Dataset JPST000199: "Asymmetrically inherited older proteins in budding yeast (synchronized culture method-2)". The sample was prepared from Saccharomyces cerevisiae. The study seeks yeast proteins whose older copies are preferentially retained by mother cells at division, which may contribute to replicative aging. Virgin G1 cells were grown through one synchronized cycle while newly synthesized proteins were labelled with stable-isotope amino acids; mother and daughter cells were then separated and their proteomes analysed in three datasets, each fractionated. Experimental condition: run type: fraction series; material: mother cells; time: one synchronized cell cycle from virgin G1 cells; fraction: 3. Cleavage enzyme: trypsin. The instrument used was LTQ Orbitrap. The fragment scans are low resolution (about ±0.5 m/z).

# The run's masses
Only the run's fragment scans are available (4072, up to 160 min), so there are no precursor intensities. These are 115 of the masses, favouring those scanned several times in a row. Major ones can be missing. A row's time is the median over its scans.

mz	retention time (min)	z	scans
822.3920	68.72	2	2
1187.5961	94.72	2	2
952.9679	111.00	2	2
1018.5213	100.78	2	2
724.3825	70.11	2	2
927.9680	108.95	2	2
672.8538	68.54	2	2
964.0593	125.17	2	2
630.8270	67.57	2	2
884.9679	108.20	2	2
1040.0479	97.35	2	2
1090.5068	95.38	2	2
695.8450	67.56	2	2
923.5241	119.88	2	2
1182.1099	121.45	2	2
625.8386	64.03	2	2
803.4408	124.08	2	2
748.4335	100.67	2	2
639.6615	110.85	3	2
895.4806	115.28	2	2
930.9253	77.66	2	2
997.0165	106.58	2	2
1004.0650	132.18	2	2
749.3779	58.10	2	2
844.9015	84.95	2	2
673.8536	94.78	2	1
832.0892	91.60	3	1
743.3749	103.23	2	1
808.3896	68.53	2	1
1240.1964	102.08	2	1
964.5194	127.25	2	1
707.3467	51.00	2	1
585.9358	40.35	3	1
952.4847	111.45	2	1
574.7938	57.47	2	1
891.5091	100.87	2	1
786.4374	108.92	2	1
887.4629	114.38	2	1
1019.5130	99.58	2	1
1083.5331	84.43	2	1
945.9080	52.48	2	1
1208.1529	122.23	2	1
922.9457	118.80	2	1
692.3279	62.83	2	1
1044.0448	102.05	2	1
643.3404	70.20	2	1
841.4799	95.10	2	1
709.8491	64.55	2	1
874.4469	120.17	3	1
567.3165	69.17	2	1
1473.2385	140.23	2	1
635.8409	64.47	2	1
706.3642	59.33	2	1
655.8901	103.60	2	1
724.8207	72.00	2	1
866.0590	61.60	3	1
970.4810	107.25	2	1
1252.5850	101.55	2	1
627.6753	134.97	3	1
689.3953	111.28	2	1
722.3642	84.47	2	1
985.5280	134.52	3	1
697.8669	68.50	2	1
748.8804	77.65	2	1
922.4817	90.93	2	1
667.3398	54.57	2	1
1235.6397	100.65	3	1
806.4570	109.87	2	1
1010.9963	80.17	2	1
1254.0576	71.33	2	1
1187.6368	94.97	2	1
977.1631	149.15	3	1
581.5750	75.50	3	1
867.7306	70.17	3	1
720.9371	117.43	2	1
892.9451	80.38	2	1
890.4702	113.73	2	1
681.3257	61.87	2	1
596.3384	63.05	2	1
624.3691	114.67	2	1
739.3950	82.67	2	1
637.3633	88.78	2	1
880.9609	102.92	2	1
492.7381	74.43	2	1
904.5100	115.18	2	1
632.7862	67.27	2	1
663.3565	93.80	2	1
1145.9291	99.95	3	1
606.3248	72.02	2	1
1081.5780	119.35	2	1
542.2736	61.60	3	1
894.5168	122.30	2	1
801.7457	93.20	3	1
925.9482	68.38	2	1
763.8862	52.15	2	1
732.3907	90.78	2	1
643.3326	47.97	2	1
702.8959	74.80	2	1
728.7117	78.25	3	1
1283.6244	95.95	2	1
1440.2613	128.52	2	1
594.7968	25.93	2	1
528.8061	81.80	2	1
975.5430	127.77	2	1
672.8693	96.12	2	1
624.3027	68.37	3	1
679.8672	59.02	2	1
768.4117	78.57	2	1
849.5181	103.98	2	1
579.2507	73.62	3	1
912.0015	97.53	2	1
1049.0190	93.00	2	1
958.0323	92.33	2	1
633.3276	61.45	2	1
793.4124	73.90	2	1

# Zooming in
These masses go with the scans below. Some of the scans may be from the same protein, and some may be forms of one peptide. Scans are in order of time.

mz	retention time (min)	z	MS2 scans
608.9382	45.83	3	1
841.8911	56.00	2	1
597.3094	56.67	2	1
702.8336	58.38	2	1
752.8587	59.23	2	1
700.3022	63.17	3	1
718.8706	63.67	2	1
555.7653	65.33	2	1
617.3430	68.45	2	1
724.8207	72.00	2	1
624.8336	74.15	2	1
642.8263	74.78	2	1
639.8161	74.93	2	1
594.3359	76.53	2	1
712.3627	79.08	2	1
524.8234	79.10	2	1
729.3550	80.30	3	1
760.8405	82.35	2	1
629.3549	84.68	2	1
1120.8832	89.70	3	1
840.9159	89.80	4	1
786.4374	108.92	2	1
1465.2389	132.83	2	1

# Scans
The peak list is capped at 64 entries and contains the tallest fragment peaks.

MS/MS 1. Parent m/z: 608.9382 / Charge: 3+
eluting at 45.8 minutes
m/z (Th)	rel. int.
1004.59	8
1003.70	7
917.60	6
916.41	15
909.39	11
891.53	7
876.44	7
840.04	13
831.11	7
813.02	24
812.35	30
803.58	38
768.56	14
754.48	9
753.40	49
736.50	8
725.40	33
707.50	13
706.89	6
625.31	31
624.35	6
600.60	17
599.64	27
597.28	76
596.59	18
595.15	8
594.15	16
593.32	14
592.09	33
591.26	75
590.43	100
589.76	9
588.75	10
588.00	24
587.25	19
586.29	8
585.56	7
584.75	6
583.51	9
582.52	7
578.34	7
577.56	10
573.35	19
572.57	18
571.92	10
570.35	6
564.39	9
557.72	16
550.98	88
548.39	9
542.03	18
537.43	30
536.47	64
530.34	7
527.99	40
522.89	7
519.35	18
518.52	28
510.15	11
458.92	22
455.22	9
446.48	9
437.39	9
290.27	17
Fragment ions: 455.22 b9 2+ | 458.92 y7 2+ | 510.15 y4 | 542.03 y14 3+ or y9-H2O 2+ | 550.98 y9 2+ | 594.15 y10 2+ | 625.31 y5 | 706.89 b13-H2O 2+ | 725.40 b7 | 736.50 y6-NH3 | 753.40 y6 | 754.48 y6 isotope | 812.35 y14 2+ | 909.39 b9 | 916.41 y7 | 917.60 y7 isotope | 1003.70 y8
Matches:
#1 SNPHDSSPSYQDDLEK[Label:13C(6)] (firm)
Source protein: Epsin-2 (ENT2, Q05785)

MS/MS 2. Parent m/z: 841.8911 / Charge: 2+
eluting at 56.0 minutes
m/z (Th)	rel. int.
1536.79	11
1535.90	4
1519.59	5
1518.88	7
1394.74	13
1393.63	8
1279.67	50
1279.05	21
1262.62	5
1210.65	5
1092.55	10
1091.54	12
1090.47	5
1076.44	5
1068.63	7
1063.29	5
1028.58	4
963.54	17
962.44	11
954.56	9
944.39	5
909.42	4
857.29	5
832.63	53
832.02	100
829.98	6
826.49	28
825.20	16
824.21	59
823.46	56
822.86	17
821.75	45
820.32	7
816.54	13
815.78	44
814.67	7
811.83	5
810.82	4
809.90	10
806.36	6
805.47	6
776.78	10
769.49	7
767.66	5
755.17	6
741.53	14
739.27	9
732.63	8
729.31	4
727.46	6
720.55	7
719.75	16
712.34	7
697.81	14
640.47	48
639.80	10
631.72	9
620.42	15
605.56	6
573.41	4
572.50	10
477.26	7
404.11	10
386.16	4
Fragment ions: 386.16 b4-H2O | 404.11 b4 | 640.47 y11 2+ | 697.81 y12 2+ | 712.34 b7-NH3 | 729.31 b7 | 739.27 y6 | 741.53 y13 2+ | 826.49 y7 | 832.63 prec-H2O 2+ | 857.29 b8 | 944.39 b9 | 954.56 y8 | 1068.63 y9 | 1262.62 y11-NH3 | 1279.67 y11 | 1394.74 y12
Matches:
#1 NSSDPNNQSLNEMVK[Label:13C(6)] (firm)
Source protein: Nucleoporin NUP192 (NUP192, P47054)

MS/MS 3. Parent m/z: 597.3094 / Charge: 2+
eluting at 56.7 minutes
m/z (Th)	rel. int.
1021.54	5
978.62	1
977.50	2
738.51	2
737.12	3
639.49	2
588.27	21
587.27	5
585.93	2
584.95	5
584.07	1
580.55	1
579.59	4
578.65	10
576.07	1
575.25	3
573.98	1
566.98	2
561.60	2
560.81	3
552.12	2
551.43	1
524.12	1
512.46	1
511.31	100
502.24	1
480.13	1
Fragment ions: 511.31 y9 2+ | 588.27 prec-H2O 2+ | 738.51 y6 | 1021.54 y9
Matches:
#1 ATPGEVEESLR[Label:13C(6)] (tentative)
Source protein: Protein STE12 (STE12, P13574), if the peptide is right

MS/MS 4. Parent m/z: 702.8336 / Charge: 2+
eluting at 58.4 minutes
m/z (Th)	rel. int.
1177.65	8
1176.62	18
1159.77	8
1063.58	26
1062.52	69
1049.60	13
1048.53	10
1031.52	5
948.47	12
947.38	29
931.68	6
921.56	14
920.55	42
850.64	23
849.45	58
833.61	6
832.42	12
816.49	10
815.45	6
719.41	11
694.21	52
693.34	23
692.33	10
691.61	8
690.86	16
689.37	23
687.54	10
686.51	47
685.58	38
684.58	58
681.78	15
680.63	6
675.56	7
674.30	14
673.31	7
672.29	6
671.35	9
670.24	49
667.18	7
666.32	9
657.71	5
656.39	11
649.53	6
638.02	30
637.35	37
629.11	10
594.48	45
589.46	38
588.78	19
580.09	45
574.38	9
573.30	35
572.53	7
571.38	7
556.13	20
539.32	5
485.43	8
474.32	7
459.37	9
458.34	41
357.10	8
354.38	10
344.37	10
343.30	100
Fragment ions: 343.30 y3 | 357.10 b3 | 458.34 y4 | 459.37 y4 isotope | 539.32 b5-NH3 | 573.30 y5 | 574.38 y5 isotope | 588.78 y10 2+ | 637.35 y11 2+ | 686.51 y6 | 687.54 y6 isotope | 694.21 prec-H2O 2+ | 719.41 b6 | 815.45 b7-NH3 | 832.42 b7 | 833.61 b7 isotope | 849.45 y7 | 850.64 y7 isotope | 920.55 y8 | 921.56 y8 isotope | 947.38 b8 | 948.47 b8 isotope | 1031.52 y9-NH3 | 1048.53 y9 | 1062.52 b9 | 1063.58 b9 isotope | 1176.62 y10 | 1177.65 y10 isotope
Matches:
#1 MPQQAYIDDPAR (firm)
Source protein: Transcription factor SFP1 (SFP1, P32432)

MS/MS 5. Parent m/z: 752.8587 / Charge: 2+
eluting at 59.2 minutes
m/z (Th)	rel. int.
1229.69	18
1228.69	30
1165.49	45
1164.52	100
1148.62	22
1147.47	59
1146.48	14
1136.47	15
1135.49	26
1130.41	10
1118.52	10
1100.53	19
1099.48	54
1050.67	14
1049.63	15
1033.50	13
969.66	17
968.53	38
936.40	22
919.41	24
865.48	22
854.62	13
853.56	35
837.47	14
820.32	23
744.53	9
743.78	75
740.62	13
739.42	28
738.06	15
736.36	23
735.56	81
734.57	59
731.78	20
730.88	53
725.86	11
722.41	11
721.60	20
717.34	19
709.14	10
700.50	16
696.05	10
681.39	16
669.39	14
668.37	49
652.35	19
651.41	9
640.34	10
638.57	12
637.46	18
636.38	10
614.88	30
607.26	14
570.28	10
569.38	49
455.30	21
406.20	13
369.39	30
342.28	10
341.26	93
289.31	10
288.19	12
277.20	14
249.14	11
Fragment ions: 249.14 a2 | 277.20 b2 | 341.26 y3 | 406.20 b3 | 455.30 y4 | 569.38 y5 | 570.28 y5 isotope | 614.88 y11 2+ | 651.41 y6-NH3 | 652.35 b5 | 668.37 y6 | 669.39 y6 isotope | 739.42 y7 | 743.78 prec-H2O 2+ | 820.32 b7-NH3 | 837.47 b7 | 853.56 y8 | 854.62 y8 isotope | 919.41 b8-NH3 | 936.40 b8 | 968.53 y9 | 969.66 y9 isotope | 1033.50 b9-NH3 | 1099.48 y10 | 1100.53 y10 isotope | 1146.48 b10-H2O | 1147.47 b10-NH3 | 1148.62 b10-NH3 isotope | 1164.52 b10 | 1165.49 b10 isotope | 1228.69 y11 | 1229.69 y11 isotope
Matches:
#1 LYEMDNAVNNPPK (firm)
Source protein: Carnitine O-acetyltransferase YAT2 (YAT2, P40017)

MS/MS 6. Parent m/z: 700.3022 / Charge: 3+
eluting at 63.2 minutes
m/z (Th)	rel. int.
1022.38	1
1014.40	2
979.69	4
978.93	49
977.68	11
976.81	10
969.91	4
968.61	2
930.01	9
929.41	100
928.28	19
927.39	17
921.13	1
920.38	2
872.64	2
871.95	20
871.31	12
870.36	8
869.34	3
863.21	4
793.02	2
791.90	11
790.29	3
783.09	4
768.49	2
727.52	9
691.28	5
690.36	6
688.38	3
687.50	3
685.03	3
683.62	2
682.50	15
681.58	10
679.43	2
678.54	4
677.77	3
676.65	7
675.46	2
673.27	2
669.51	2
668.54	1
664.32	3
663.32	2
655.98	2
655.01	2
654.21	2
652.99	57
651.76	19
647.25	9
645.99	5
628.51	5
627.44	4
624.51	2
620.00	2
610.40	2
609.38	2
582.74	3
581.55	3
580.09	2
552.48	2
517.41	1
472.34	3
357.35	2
Fragment ions: 647.25 y10 2+ or y15-H2O 3+ | 652.99 y15 3+ | 727.52 y11 2+ | 791.90 y12 2+ | 871.95 y13 2+ | 929.41 y14 2+ | 978.93 y15 2+
Matches:
#1 AAVDC[Carbamidomethyl]EC[Carbamidomethyl]EFQNLEHNEK[Label:13C(6)] (firm)
Source protein: Uncharacterized protein YPR148C (YPR148C, Q06523)

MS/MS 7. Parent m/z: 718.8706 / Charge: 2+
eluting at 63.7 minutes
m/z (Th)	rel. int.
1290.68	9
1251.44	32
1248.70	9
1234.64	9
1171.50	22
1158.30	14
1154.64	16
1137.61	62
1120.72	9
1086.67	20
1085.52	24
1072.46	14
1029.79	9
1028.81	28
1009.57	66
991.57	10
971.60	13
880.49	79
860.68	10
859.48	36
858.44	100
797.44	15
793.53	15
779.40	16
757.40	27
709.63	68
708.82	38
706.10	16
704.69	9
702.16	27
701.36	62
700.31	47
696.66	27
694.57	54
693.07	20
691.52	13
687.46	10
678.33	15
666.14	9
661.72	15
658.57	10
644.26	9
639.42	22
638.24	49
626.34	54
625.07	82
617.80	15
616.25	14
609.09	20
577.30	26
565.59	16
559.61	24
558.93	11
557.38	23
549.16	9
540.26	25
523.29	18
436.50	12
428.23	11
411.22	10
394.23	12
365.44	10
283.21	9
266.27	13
Fragment ions: 266.27 y2 | 411.22 b4-NH3 | 428.23 b4 | 540.26 b5-NH3 | 557.38 b5 | 616.25 a6 | 626.34 y11 2+ | 644.26 b6 | 694.57 y6 | 709.63 prec-H2O 2+ | 793.53 y7 | 880.49 y8 | 991.57 y9-H2O | 1009.57 y9 | 1072.46 b10 | 1137.61 y10 | 1171.50 b11 | 1234.64 y11-NH3
Matches:
#1 NANQESVEEAVLK[Label:13C(6)] (firm)
Source protein: DNA-binding protein REB1 (REB1, P21538)

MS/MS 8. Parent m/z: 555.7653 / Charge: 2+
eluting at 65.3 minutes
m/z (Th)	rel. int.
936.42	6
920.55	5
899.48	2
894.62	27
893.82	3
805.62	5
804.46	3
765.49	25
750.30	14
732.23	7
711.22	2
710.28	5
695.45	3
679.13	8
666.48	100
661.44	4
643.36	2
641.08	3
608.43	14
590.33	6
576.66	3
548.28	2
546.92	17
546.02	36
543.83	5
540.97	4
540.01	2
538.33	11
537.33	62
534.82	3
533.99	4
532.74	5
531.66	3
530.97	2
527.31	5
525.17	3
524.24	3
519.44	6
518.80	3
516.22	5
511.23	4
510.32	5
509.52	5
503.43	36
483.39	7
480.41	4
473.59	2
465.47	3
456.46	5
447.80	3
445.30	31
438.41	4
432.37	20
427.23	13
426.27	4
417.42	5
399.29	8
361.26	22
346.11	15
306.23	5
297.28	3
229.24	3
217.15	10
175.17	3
Fragment ions: 175.17 y1 | 217.15 b2 | 346.11 b3 | 361.26 y2 | 427.23 b4-H2O | 432.37 y3 | 445.30 b4 | 503.43 y4 | 590.33 b5-H2O | 608.43 b5 | 661.44 b6-H2O | 666.48 y5 | 679.13 b6 | 750.30 b7 | 765.49 y6 | 894.62 y7 | 936.42 b8
Matches:
#1 TDEVYAAWR (firm)
Source protein: tRNA N6-adenosine threonylcarbamoyltransferase (KAE1, P36132)

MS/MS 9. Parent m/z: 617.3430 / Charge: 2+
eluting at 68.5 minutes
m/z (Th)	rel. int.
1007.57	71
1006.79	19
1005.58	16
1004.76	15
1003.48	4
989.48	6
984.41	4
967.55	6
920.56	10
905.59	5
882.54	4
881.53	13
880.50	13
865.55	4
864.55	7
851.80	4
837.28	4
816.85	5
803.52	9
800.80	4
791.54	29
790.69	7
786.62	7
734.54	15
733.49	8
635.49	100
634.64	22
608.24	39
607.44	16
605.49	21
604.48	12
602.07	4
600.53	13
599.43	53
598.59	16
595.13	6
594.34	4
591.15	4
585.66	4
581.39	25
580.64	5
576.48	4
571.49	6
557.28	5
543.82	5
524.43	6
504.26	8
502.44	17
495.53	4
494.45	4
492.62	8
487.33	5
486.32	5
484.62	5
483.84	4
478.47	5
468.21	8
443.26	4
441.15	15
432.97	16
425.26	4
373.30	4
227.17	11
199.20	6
Fragment ions: 199.20 a2 | 227.17 b2 | 425.26 b4-H2O | 443.26 b4 | 581.39 b6-H2O | 599.43 b6 | 600.53 b6 isotope | 608.24 prec-H2O 2+ | 635.49 y5 | 734.54 y6 | 791.54 y7 | 920.56 y8 | 989.48 y9-H2O | 1007.57 y9
Matches:
#1 IISEGVPDELR[Label:13C(6)] (firm)
Source protein: RQC trigger complex subunit CUE3 (CUE3, P53137)

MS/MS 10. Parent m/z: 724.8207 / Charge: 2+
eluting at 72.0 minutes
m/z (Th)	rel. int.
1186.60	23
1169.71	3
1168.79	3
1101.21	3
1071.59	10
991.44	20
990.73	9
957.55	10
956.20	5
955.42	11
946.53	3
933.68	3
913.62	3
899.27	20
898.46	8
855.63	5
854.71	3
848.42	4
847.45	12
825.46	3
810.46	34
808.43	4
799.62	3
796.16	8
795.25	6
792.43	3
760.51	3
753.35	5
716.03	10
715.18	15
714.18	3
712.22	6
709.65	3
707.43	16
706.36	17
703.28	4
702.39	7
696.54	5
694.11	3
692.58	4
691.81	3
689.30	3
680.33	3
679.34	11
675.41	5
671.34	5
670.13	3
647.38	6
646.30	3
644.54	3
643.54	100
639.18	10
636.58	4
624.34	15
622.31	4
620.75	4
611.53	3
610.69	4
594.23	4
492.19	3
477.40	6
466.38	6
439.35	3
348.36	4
Fragment ions: 348.36 y3 | 477.40 y4 | 622.31 b5-NH3 | 624.34 y5 | 639.18 b5 | 675.41 y11 2+ | 679.34 b6-NH3 | 680.33 b6-NH3 isotope | 696.54 b6 | 753.35 y6 | 792.43 y7-H2O | 808.43 b7-NH3 | 810.46 y7 | 825.46 b7 | 955.42 b8-NH3 | 957.55 y8 | 1071.59 y9 | 1186.60 y10
Matches:
#1 VYDNFGEFENSK (firm)
Source protein: J protein JJJ1 (JJJ1, P53863)

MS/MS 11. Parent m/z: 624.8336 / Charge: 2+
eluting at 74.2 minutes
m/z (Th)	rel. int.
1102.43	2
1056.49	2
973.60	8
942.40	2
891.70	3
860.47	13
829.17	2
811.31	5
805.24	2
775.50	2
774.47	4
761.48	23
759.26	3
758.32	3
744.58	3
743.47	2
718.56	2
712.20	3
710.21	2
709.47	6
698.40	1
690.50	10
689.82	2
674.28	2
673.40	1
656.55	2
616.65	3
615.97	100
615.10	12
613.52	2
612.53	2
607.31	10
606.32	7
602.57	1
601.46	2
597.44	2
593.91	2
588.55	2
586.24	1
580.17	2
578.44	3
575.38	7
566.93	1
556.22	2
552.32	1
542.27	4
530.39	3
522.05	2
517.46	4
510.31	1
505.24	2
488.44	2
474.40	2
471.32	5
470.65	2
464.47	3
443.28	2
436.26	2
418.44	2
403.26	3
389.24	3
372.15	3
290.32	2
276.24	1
Fragment ions: 372.15 b3-NH3 | 389.24 b3 | 403.26 y3 | 471.32 b4-NH3 | 542.27 b5-NH3 | 575.38 y5 | 615.97 prec-H2O 2+ | 690.50 y6 | 743.47 y7-H2O | 761.48 y7 | 775.50 b7 | 860.47 y8 | 973.60 y9
Matches:
#1 QFIVADTAIDR (firm)
Source protein: Protein-lysine N-methyltransferase EFM1 (EFM1, P38732)

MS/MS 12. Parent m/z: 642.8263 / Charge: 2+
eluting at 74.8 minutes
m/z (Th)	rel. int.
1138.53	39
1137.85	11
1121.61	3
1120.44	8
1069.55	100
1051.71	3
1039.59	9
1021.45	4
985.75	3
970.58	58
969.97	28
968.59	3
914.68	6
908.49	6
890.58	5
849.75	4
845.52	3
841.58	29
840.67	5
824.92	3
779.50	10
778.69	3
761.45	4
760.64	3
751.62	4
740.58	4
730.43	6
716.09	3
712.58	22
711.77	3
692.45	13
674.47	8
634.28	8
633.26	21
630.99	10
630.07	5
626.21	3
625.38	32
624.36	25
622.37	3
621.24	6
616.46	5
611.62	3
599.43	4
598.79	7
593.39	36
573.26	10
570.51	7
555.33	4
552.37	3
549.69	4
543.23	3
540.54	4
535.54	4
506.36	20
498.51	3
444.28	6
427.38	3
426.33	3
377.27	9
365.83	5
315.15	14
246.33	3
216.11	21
Fragment ions: 216.11 b2 | 315.15 b3 | 426.33 b4-H2O | 444.28 b4 | 555.33 b5-H2O | 573.26 b5 | 712.58 y6 | 841.58 y7 | 970.58 y8 | 1069.55 y9
Matches:
#1 SQVEELSEMVK[Label:13C(6)] (firm)
Source protein: Heat shock protein 70 homolog LHS1 (LHS1, P36016)

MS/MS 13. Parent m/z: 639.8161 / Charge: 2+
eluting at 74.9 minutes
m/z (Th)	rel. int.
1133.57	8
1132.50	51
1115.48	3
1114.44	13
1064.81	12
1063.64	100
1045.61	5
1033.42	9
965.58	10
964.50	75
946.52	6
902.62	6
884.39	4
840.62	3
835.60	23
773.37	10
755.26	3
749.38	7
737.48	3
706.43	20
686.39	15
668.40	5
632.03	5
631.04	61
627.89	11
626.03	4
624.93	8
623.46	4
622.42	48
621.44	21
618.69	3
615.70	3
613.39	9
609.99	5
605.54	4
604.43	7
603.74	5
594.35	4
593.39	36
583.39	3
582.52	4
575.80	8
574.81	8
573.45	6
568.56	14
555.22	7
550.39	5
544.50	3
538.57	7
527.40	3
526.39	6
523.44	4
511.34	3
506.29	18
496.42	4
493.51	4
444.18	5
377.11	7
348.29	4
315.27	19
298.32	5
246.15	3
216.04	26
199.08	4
Against scan 12, the neutral mass is about 6.02 Da lighter. The peaks in common include that scan's b2, b3, b4 and b5. Shifted by that mass: that scan's y6 to 706.43, y7 to 835.60, y8 to 964.50, y9 to 1063.64.
Fragment ions: 199.08 b2-NH3 | 216.04 b2 | 246.15 y2 | 298.32 b3-NH3 | 315.27 b3 | 377.11 y3 | 444.18 b4 | 506.29 y4 | 555.22 b5-H2O | 573.45 b5 | 593.39 y5 | 594.35 y5 isotope | 631.04 prec-H2O 2+ | 668.40 b6-H2O | 686.39 b6 | 706.43 y6 | 755.26 b7-H2O | 773.37 b7 | 835.60 y7 | 884.39 b8-H2O | 902.62 b8 | 946.52 y8-H2O | 964.50 y8 | 965.58 y8 isotope | 1033.42 b9 | 1045.61 y9-H2O | 1063.64 y9 | 1064.81 y9 isotope | 1114.44 b10-H2O | 1132.50 b10 | 1133.57 b10 isotope
Matches:
#1 SQVEELSEMVK (firm)
Source protein: Heat shock protein 70 homolog LHS1 (LHS1, P36016)

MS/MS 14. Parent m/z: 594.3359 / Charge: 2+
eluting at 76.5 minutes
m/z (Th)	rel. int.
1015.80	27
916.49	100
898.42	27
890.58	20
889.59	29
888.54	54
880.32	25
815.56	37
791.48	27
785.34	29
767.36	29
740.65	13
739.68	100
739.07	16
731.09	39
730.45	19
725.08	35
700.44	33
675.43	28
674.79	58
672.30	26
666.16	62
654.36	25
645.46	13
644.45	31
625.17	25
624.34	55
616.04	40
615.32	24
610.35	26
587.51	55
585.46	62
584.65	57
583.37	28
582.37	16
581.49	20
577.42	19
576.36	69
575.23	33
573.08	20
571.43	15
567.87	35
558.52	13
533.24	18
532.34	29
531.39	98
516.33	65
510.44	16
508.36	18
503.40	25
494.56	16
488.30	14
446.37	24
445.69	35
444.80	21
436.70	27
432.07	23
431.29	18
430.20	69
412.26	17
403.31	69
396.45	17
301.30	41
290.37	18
Fragment ions: 403.31 y3 | 488.30 b5 | 508.36 y9 2+ | 516.33 y4 | 583.37 b6-H2O | 585.46 prec-H2O 2+ | 587.51 y5 | 654.36 b7-H2O | 672.30 b7 | 700.44 y6 | 785.34 b8 | 815.56 y7 | 916.49 y8
Matches:
#1 ATVTDIAIIDR (firm)
Source protein: 26S proteasome regulatory subunit RPN14 (RPN14, P53196)

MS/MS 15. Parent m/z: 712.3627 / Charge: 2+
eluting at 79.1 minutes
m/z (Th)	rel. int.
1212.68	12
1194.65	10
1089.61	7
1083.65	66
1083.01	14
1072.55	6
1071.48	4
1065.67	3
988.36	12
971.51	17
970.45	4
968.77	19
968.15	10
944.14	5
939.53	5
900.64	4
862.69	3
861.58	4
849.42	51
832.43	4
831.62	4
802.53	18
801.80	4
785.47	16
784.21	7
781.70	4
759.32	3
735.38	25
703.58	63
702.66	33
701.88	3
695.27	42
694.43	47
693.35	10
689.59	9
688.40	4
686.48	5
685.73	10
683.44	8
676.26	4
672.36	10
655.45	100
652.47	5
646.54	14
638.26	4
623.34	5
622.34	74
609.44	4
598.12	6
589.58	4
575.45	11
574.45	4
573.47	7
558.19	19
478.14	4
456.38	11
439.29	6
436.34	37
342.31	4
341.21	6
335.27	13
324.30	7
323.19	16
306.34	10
Fragment ions: 323.19 b3-H2O | 439.29 b4-NH3 | 456.38 b4 | 646.54 y11-H2O 2+ | 655.45 y11 2+ | 683.44 b6 | 703.58 prec-H2O 2+ | 968.77 y8 | 1083.65 y9 | 1194.65 y10-H2O | 1212.68 y10
Matches:
#1 NPEDLNIWTSTK[Label:13C(6)] (good)
Source protein: Ceramide-binding protein SVF1 (SVF1, Q05515)

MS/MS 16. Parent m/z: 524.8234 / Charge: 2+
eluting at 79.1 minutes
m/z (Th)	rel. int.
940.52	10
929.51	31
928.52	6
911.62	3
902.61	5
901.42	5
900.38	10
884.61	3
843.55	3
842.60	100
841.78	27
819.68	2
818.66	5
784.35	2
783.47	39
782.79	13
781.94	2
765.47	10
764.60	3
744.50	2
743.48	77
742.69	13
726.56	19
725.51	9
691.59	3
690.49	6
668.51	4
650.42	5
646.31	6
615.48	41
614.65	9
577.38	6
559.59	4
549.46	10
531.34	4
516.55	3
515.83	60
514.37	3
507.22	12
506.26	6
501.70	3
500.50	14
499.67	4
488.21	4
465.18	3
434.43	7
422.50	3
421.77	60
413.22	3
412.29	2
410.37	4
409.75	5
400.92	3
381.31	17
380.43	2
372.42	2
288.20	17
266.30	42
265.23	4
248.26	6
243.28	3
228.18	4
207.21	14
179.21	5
Fragment ions: -
Matches: no confident match

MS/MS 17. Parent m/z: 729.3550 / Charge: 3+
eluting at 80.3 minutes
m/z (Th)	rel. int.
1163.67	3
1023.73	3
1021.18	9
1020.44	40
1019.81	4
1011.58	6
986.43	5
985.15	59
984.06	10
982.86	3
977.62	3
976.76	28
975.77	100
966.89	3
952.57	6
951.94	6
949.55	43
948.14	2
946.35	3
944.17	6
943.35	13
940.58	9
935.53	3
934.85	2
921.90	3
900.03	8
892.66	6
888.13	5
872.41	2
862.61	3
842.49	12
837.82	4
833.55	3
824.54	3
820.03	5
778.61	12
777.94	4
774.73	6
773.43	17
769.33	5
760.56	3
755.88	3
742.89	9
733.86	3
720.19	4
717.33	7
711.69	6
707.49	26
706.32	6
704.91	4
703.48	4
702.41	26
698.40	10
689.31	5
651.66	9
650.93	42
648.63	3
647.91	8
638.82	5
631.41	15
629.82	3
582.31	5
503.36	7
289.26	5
Fragment ions: 647.91 y10 2+ | 651.66 b15 3+ | 698.40 b11-H2O 2+ | 707.49 b11 2+ | 773.43 y6 | 872.41 y7 | 1020.44 b16 2+
Matches:
#1 LFENEKMFFKVFNM[Oxidation]MSK (tentative)
#2 LFENEKMFFKVFNMM[Oxidation]SK (speculative)
Localization is not certain.
Source protein: Target of rapamycin complex 2 subunit TSC11 (TSC11, P40061)

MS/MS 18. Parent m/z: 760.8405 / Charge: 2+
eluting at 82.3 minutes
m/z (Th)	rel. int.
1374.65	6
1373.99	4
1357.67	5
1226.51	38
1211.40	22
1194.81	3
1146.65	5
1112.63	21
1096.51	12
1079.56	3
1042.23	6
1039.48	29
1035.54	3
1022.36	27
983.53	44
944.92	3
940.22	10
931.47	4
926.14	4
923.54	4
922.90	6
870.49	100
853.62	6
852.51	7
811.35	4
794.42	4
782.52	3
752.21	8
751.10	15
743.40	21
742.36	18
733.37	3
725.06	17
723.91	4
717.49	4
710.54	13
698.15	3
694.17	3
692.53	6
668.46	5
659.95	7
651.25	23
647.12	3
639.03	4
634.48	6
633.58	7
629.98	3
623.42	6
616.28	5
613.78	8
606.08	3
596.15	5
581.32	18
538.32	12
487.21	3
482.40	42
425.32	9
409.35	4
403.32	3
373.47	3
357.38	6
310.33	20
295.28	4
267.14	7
Fragment ions: 267.14 a2 | 295.28 b2 | 310.33 y2 | 409.35 b3 | 425.32 y3 | 482.40 y4 | 538.32 b4 | 581.32 y5 | 623.42 a5 | 651.25 b5 | 692.53 y6-H2O | 710.54 y6 | 794.42 b6-NH3 | 811.35 b6 | 852.51 y7-H2O | 870.49 y7 | 923.54 b7-NH3 | 940.22 b7 | 983.53 y8 | 1022.36 b8-NH3 | 1039.48 b8 | 1079.56 b9-NH3 | 1096.51 b9 | 1112.63 y9 | 1211.40 b10 | 1226.51 y10 | 1357.67 b11-NH3 | 1374.65 b11
Matches:
#1 FFNEIC[Carbamidomethyl]EVGDYK (firm)
Source protein: General negative regulator of transcription subunit 3 (NOT3, P06102)

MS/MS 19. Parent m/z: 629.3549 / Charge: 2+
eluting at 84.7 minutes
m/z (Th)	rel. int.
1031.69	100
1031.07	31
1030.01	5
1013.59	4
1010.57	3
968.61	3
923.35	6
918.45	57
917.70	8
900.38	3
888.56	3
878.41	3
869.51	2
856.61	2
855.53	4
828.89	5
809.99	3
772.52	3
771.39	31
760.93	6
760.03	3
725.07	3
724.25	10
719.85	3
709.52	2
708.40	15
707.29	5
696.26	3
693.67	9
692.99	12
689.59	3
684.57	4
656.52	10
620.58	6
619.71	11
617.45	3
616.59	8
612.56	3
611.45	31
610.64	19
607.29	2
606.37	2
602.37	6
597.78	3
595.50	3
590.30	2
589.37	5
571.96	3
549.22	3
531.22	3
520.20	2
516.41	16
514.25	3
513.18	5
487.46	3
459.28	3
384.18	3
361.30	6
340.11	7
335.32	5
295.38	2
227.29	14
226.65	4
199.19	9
Fragment ions: 199.19 a2 | 227.29 b2 | 459.28 a4 | 487.46 b4 | 516.41 y9 2+ | 602.37 b5 | 656.52 y6 | 689.59 b6 | 771.39 y7 | 772.52 y7 isotope | 917.70 b8 | 918.45 y8 | 1013.59 y9-H2O | 1031.69 y9
Matches:
#1 IIIFDSDLSTK[Label:13C(6)] (firm)
Source protein: NET1-associated nuclear protein 1 (NAN1, Q02931)

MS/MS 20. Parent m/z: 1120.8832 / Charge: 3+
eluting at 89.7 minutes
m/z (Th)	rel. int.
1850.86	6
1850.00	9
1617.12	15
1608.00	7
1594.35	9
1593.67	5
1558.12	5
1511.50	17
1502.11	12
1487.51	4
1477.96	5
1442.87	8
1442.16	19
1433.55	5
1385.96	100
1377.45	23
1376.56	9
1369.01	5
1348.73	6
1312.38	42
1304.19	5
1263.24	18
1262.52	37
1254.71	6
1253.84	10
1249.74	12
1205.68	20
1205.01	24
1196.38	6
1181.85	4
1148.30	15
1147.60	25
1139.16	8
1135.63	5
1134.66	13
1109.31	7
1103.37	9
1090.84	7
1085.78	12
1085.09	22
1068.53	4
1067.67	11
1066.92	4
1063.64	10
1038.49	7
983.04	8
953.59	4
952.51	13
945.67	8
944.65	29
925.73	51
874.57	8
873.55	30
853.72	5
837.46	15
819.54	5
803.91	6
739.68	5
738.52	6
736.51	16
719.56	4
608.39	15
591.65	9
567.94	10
Fragment ions: 567.94 y10 2+ | 591.65 b10 2+ or b5 | 738.52 b6 | 837.46 b7 | 853.72 y15 2+ | 925.73 y17 2+ | 952.51 b8 | 953.59 b8 isotope | 983.04 y18 2+ | 1063.64 y9 | 1067.67 b9 | 1068.53 b9 isotope | 1090.84 y20 2+ | 1134.66 y10 | 1135.63 y10 isotope | 1147.60 y21 2+ | 1181.85 b10 | 1205.01 y22 2+ | 1249.74 y11 | 1253.84 y23-H2O 2+ | 1262.52 y23 2+ | 1312.38 y24 2+ | 1348.73 y12 | 1385.96 y25 2+ | 1442.16 y26 2+ | 1477.96 y13 | 1511.50 b13 | 1850.00 y17 | 1850.86 y17 isotope
Matches:
#1 K[Label:13C(6)]TELIFVDDNSQDGSVEEVDALAHQGYNVR[Label:13C(6)] (firm)
Source protein: Dolichol-phosphate mannosyltransferase (DPM1, P14020)

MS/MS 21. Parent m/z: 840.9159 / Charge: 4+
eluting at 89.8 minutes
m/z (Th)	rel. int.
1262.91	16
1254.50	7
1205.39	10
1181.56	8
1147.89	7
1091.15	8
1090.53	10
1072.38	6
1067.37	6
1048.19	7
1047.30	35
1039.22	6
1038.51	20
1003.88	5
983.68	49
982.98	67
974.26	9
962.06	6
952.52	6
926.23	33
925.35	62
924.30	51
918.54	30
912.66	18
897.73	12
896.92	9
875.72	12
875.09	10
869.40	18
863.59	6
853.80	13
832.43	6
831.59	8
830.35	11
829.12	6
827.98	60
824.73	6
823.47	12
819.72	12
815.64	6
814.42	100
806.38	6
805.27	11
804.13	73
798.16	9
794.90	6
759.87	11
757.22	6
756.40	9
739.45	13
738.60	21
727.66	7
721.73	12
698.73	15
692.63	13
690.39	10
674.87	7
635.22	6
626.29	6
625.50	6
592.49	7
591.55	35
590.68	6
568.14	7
Same neutral mass as scan 20, in a different charge state and at about the same time. Recurring here: scan 20's b8, b10, y15 2+, y17 2+, y18 2+, y20 2+, y22 2+ and y23 2+.
Fragment ions: 591.55 b10 2+ or b5 | 625.50 y11 2+ | 674.87 y12 2+ | 698.73 y19 3+ or b12 2+ | 738.60 b6 | 739.45 b6 isotope | 756.40 b13 2+ | 804.13 y14 2+ or y22 3+ | 853.80 y15 2+ | 896.92 y16 2+ | 924.30 y25 3+ | 925.35 y17 2+ | 952.52 b8 | 982.98 y18 2+ | 1047.30 y19 2+ | 1090.53 y20 2+ | 1181.56 b10 | 1205.39 y22 2+ | 1262.91 y23 2+
Matches:
#1 K[Label:13C(6)]TELIFVDDNSQDGSVEEVDALAHQGYNVR[Label:13C(6)] (firm)
Source protein: Dolichol-phosphate mannosyltransferase (DPM1, P14020)

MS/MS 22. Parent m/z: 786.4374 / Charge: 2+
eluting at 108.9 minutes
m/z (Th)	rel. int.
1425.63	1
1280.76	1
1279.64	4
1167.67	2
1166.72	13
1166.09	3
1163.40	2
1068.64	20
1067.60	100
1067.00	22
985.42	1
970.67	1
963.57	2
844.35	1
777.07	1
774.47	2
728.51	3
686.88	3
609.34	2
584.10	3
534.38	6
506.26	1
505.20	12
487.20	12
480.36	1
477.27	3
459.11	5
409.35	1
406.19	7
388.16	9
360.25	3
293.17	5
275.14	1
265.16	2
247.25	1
Fragment ions: 265.16 a2 | 275.14 b2-H2O | 293.17 b2 | 388.16 b3-H2O | 406.19 b3 | 477.27 a4 | 487.20 b4-H2O | 505.20 b4 | 506.26 b4 isotope | 534.38 y9 2+ | 728.51 y6 | 844.35 b7 | 1067.60 y9 | 1166.72 y10 | 1167.67 y10 isotope | 1279.64 y11 | 1280.76 y11 isotope
Matches:
#1 EYIVPEILEAYVK[Label:13C(6)] (good)
Source protein: Mitochondrial import inner membrane translocase subunit TIM44 (TIM44, Q01852)

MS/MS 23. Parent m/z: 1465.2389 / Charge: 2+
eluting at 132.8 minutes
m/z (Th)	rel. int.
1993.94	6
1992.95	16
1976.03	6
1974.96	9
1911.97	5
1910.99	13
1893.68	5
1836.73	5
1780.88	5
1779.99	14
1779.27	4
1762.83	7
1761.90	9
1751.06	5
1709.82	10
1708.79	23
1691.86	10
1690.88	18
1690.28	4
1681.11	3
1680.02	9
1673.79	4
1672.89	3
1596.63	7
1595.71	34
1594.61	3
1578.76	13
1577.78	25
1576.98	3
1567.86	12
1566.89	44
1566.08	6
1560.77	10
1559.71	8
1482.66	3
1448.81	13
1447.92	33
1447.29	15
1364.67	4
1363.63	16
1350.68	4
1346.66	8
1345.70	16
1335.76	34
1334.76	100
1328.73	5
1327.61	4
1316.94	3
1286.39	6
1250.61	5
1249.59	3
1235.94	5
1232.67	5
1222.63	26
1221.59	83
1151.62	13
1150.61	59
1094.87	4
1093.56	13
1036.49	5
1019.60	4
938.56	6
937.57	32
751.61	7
Fragment ions: 1019.60 b10-NH3 | 1036.49 b10 | 1150.61 b11 | 1151.62 b11 isotope | 1232.67 y11-H2O | 1250.61 y11 | 1576.98 y14-H2O | 1577.78 y14-NH3 | 1578.76 y14-NH3 isotope | 1680.02 b16 | 1681.11 b16 isotope | 1761.90 y16-H2O | 1762.83 y16-H2O isotope | 1779.99 y16
Matches:
#1 K[Label:2H(4)]LGGSENNMTNNADDNEDIGNLVNK[Label:2H(4)]LK[Label:2H(4)] (tentative)
Source protein: Pre-rRNA-processing protein ESF1 (ESF1, Q06344), if the peptide is right

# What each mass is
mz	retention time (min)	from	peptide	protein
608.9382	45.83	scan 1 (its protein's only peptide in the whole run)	SNPHDSSPSYQDDLEK[Label:13C(6)]	ENT2 (rests on one peptide)
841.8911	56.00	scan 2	NSSDPNNQSLNEMVK[Label:13C(6)]	NUP192
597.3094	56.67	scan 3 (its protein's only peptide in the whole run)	ATPGEVEESLR[Label:13C(6)] (uncertain)	STE12, if the peptide is right (rests on one peptide)
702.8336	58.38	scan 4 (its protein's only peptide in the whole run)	MPQQAYIDDPAR	SFP1 (rests on one peptide)
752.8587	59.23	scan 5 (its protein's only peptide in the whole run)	LYEMDNAVNNPPK	YAT2 (rests on one peptide)
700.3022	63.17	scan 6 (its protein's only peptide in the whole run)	AAVDC[Carbamidomethyl]EC[Carbamidomethyl]EFQNLEHNEK[Label:13C(6)]	YPR148C (rests on one peptide)
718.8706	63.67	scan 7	NANQESVEEAVLK[Label:13C(6)]	REB1
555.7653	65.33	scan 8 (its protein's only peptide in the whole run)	TDEVYAAWR	KAE1 (rests on one peptide)
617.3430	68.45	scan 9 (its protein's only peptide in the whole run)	IISEGVPDELR[Label:13C(6)]	CUE3 (rests on one peptide)
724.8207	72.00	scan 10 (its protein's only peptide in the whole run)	VYDNFGEFENSK	JJJ1 (rests on one peptide)
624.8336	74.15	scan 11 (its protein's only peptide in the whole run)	QFIVADTAIDR	EFM1 (rests on one peptide)
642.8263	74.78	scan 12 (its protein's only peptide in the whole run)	SQVEELSEMVK[Label:13C(6)]	LHS1 (rests on one peptide)
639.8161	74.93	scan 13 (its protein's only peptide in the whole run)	SQVEELSEMVK	LHS1 (rests on one peptide)
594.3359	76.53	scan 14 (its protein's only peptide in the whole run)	ATVTDIAIIDR	RPN14 (rests on one peptide)
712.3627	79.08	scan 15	NPEDLNIWTSTK[Label:13C(6)]	SVF1
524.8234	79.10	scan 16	unknown	-
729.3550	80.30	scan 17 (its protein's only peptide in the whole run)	LFENEKMFFKVFNM[Oxidation]MSK (site uncertain)	TSC11 (rests on one peptide)
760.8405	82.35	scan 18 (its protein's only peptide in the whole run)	FFNEIC[Carbamidomethyl]EVGDYK	NOT3 (rests on one peptide)
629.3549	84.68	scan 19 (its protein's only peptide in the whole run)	IIIFDSDLSTK[Label:13C(6)]	NAN1 (rests on one peptide)
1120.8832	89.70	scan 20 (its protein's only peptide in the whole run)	K[Label:13C(6)]TELIFVDDNSQDGSVEEVDALAHQGYNVR[Label:13C(6)]	DPM1 (rests on one peptide)
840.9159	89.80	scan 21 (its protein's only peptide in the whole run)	K[Label:13C(6)]TELIFVDDNSQDGSVEEVDALAHQGYNVR[Label:13C(6)]	DPM1 (rests on one peptide)
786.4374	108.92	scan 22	EYIVPEILEAYVK[Label:13C(6)]	TIM44
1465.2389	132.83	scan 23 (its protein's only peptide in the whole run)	K[Label:2H(4)]LGGSENNMTNNADDNEDIGNLVNK[Label:2H(4)]LK[Label:2H(4)] (only a guess)	ESF1, if the peptide is right (rests on one peptide)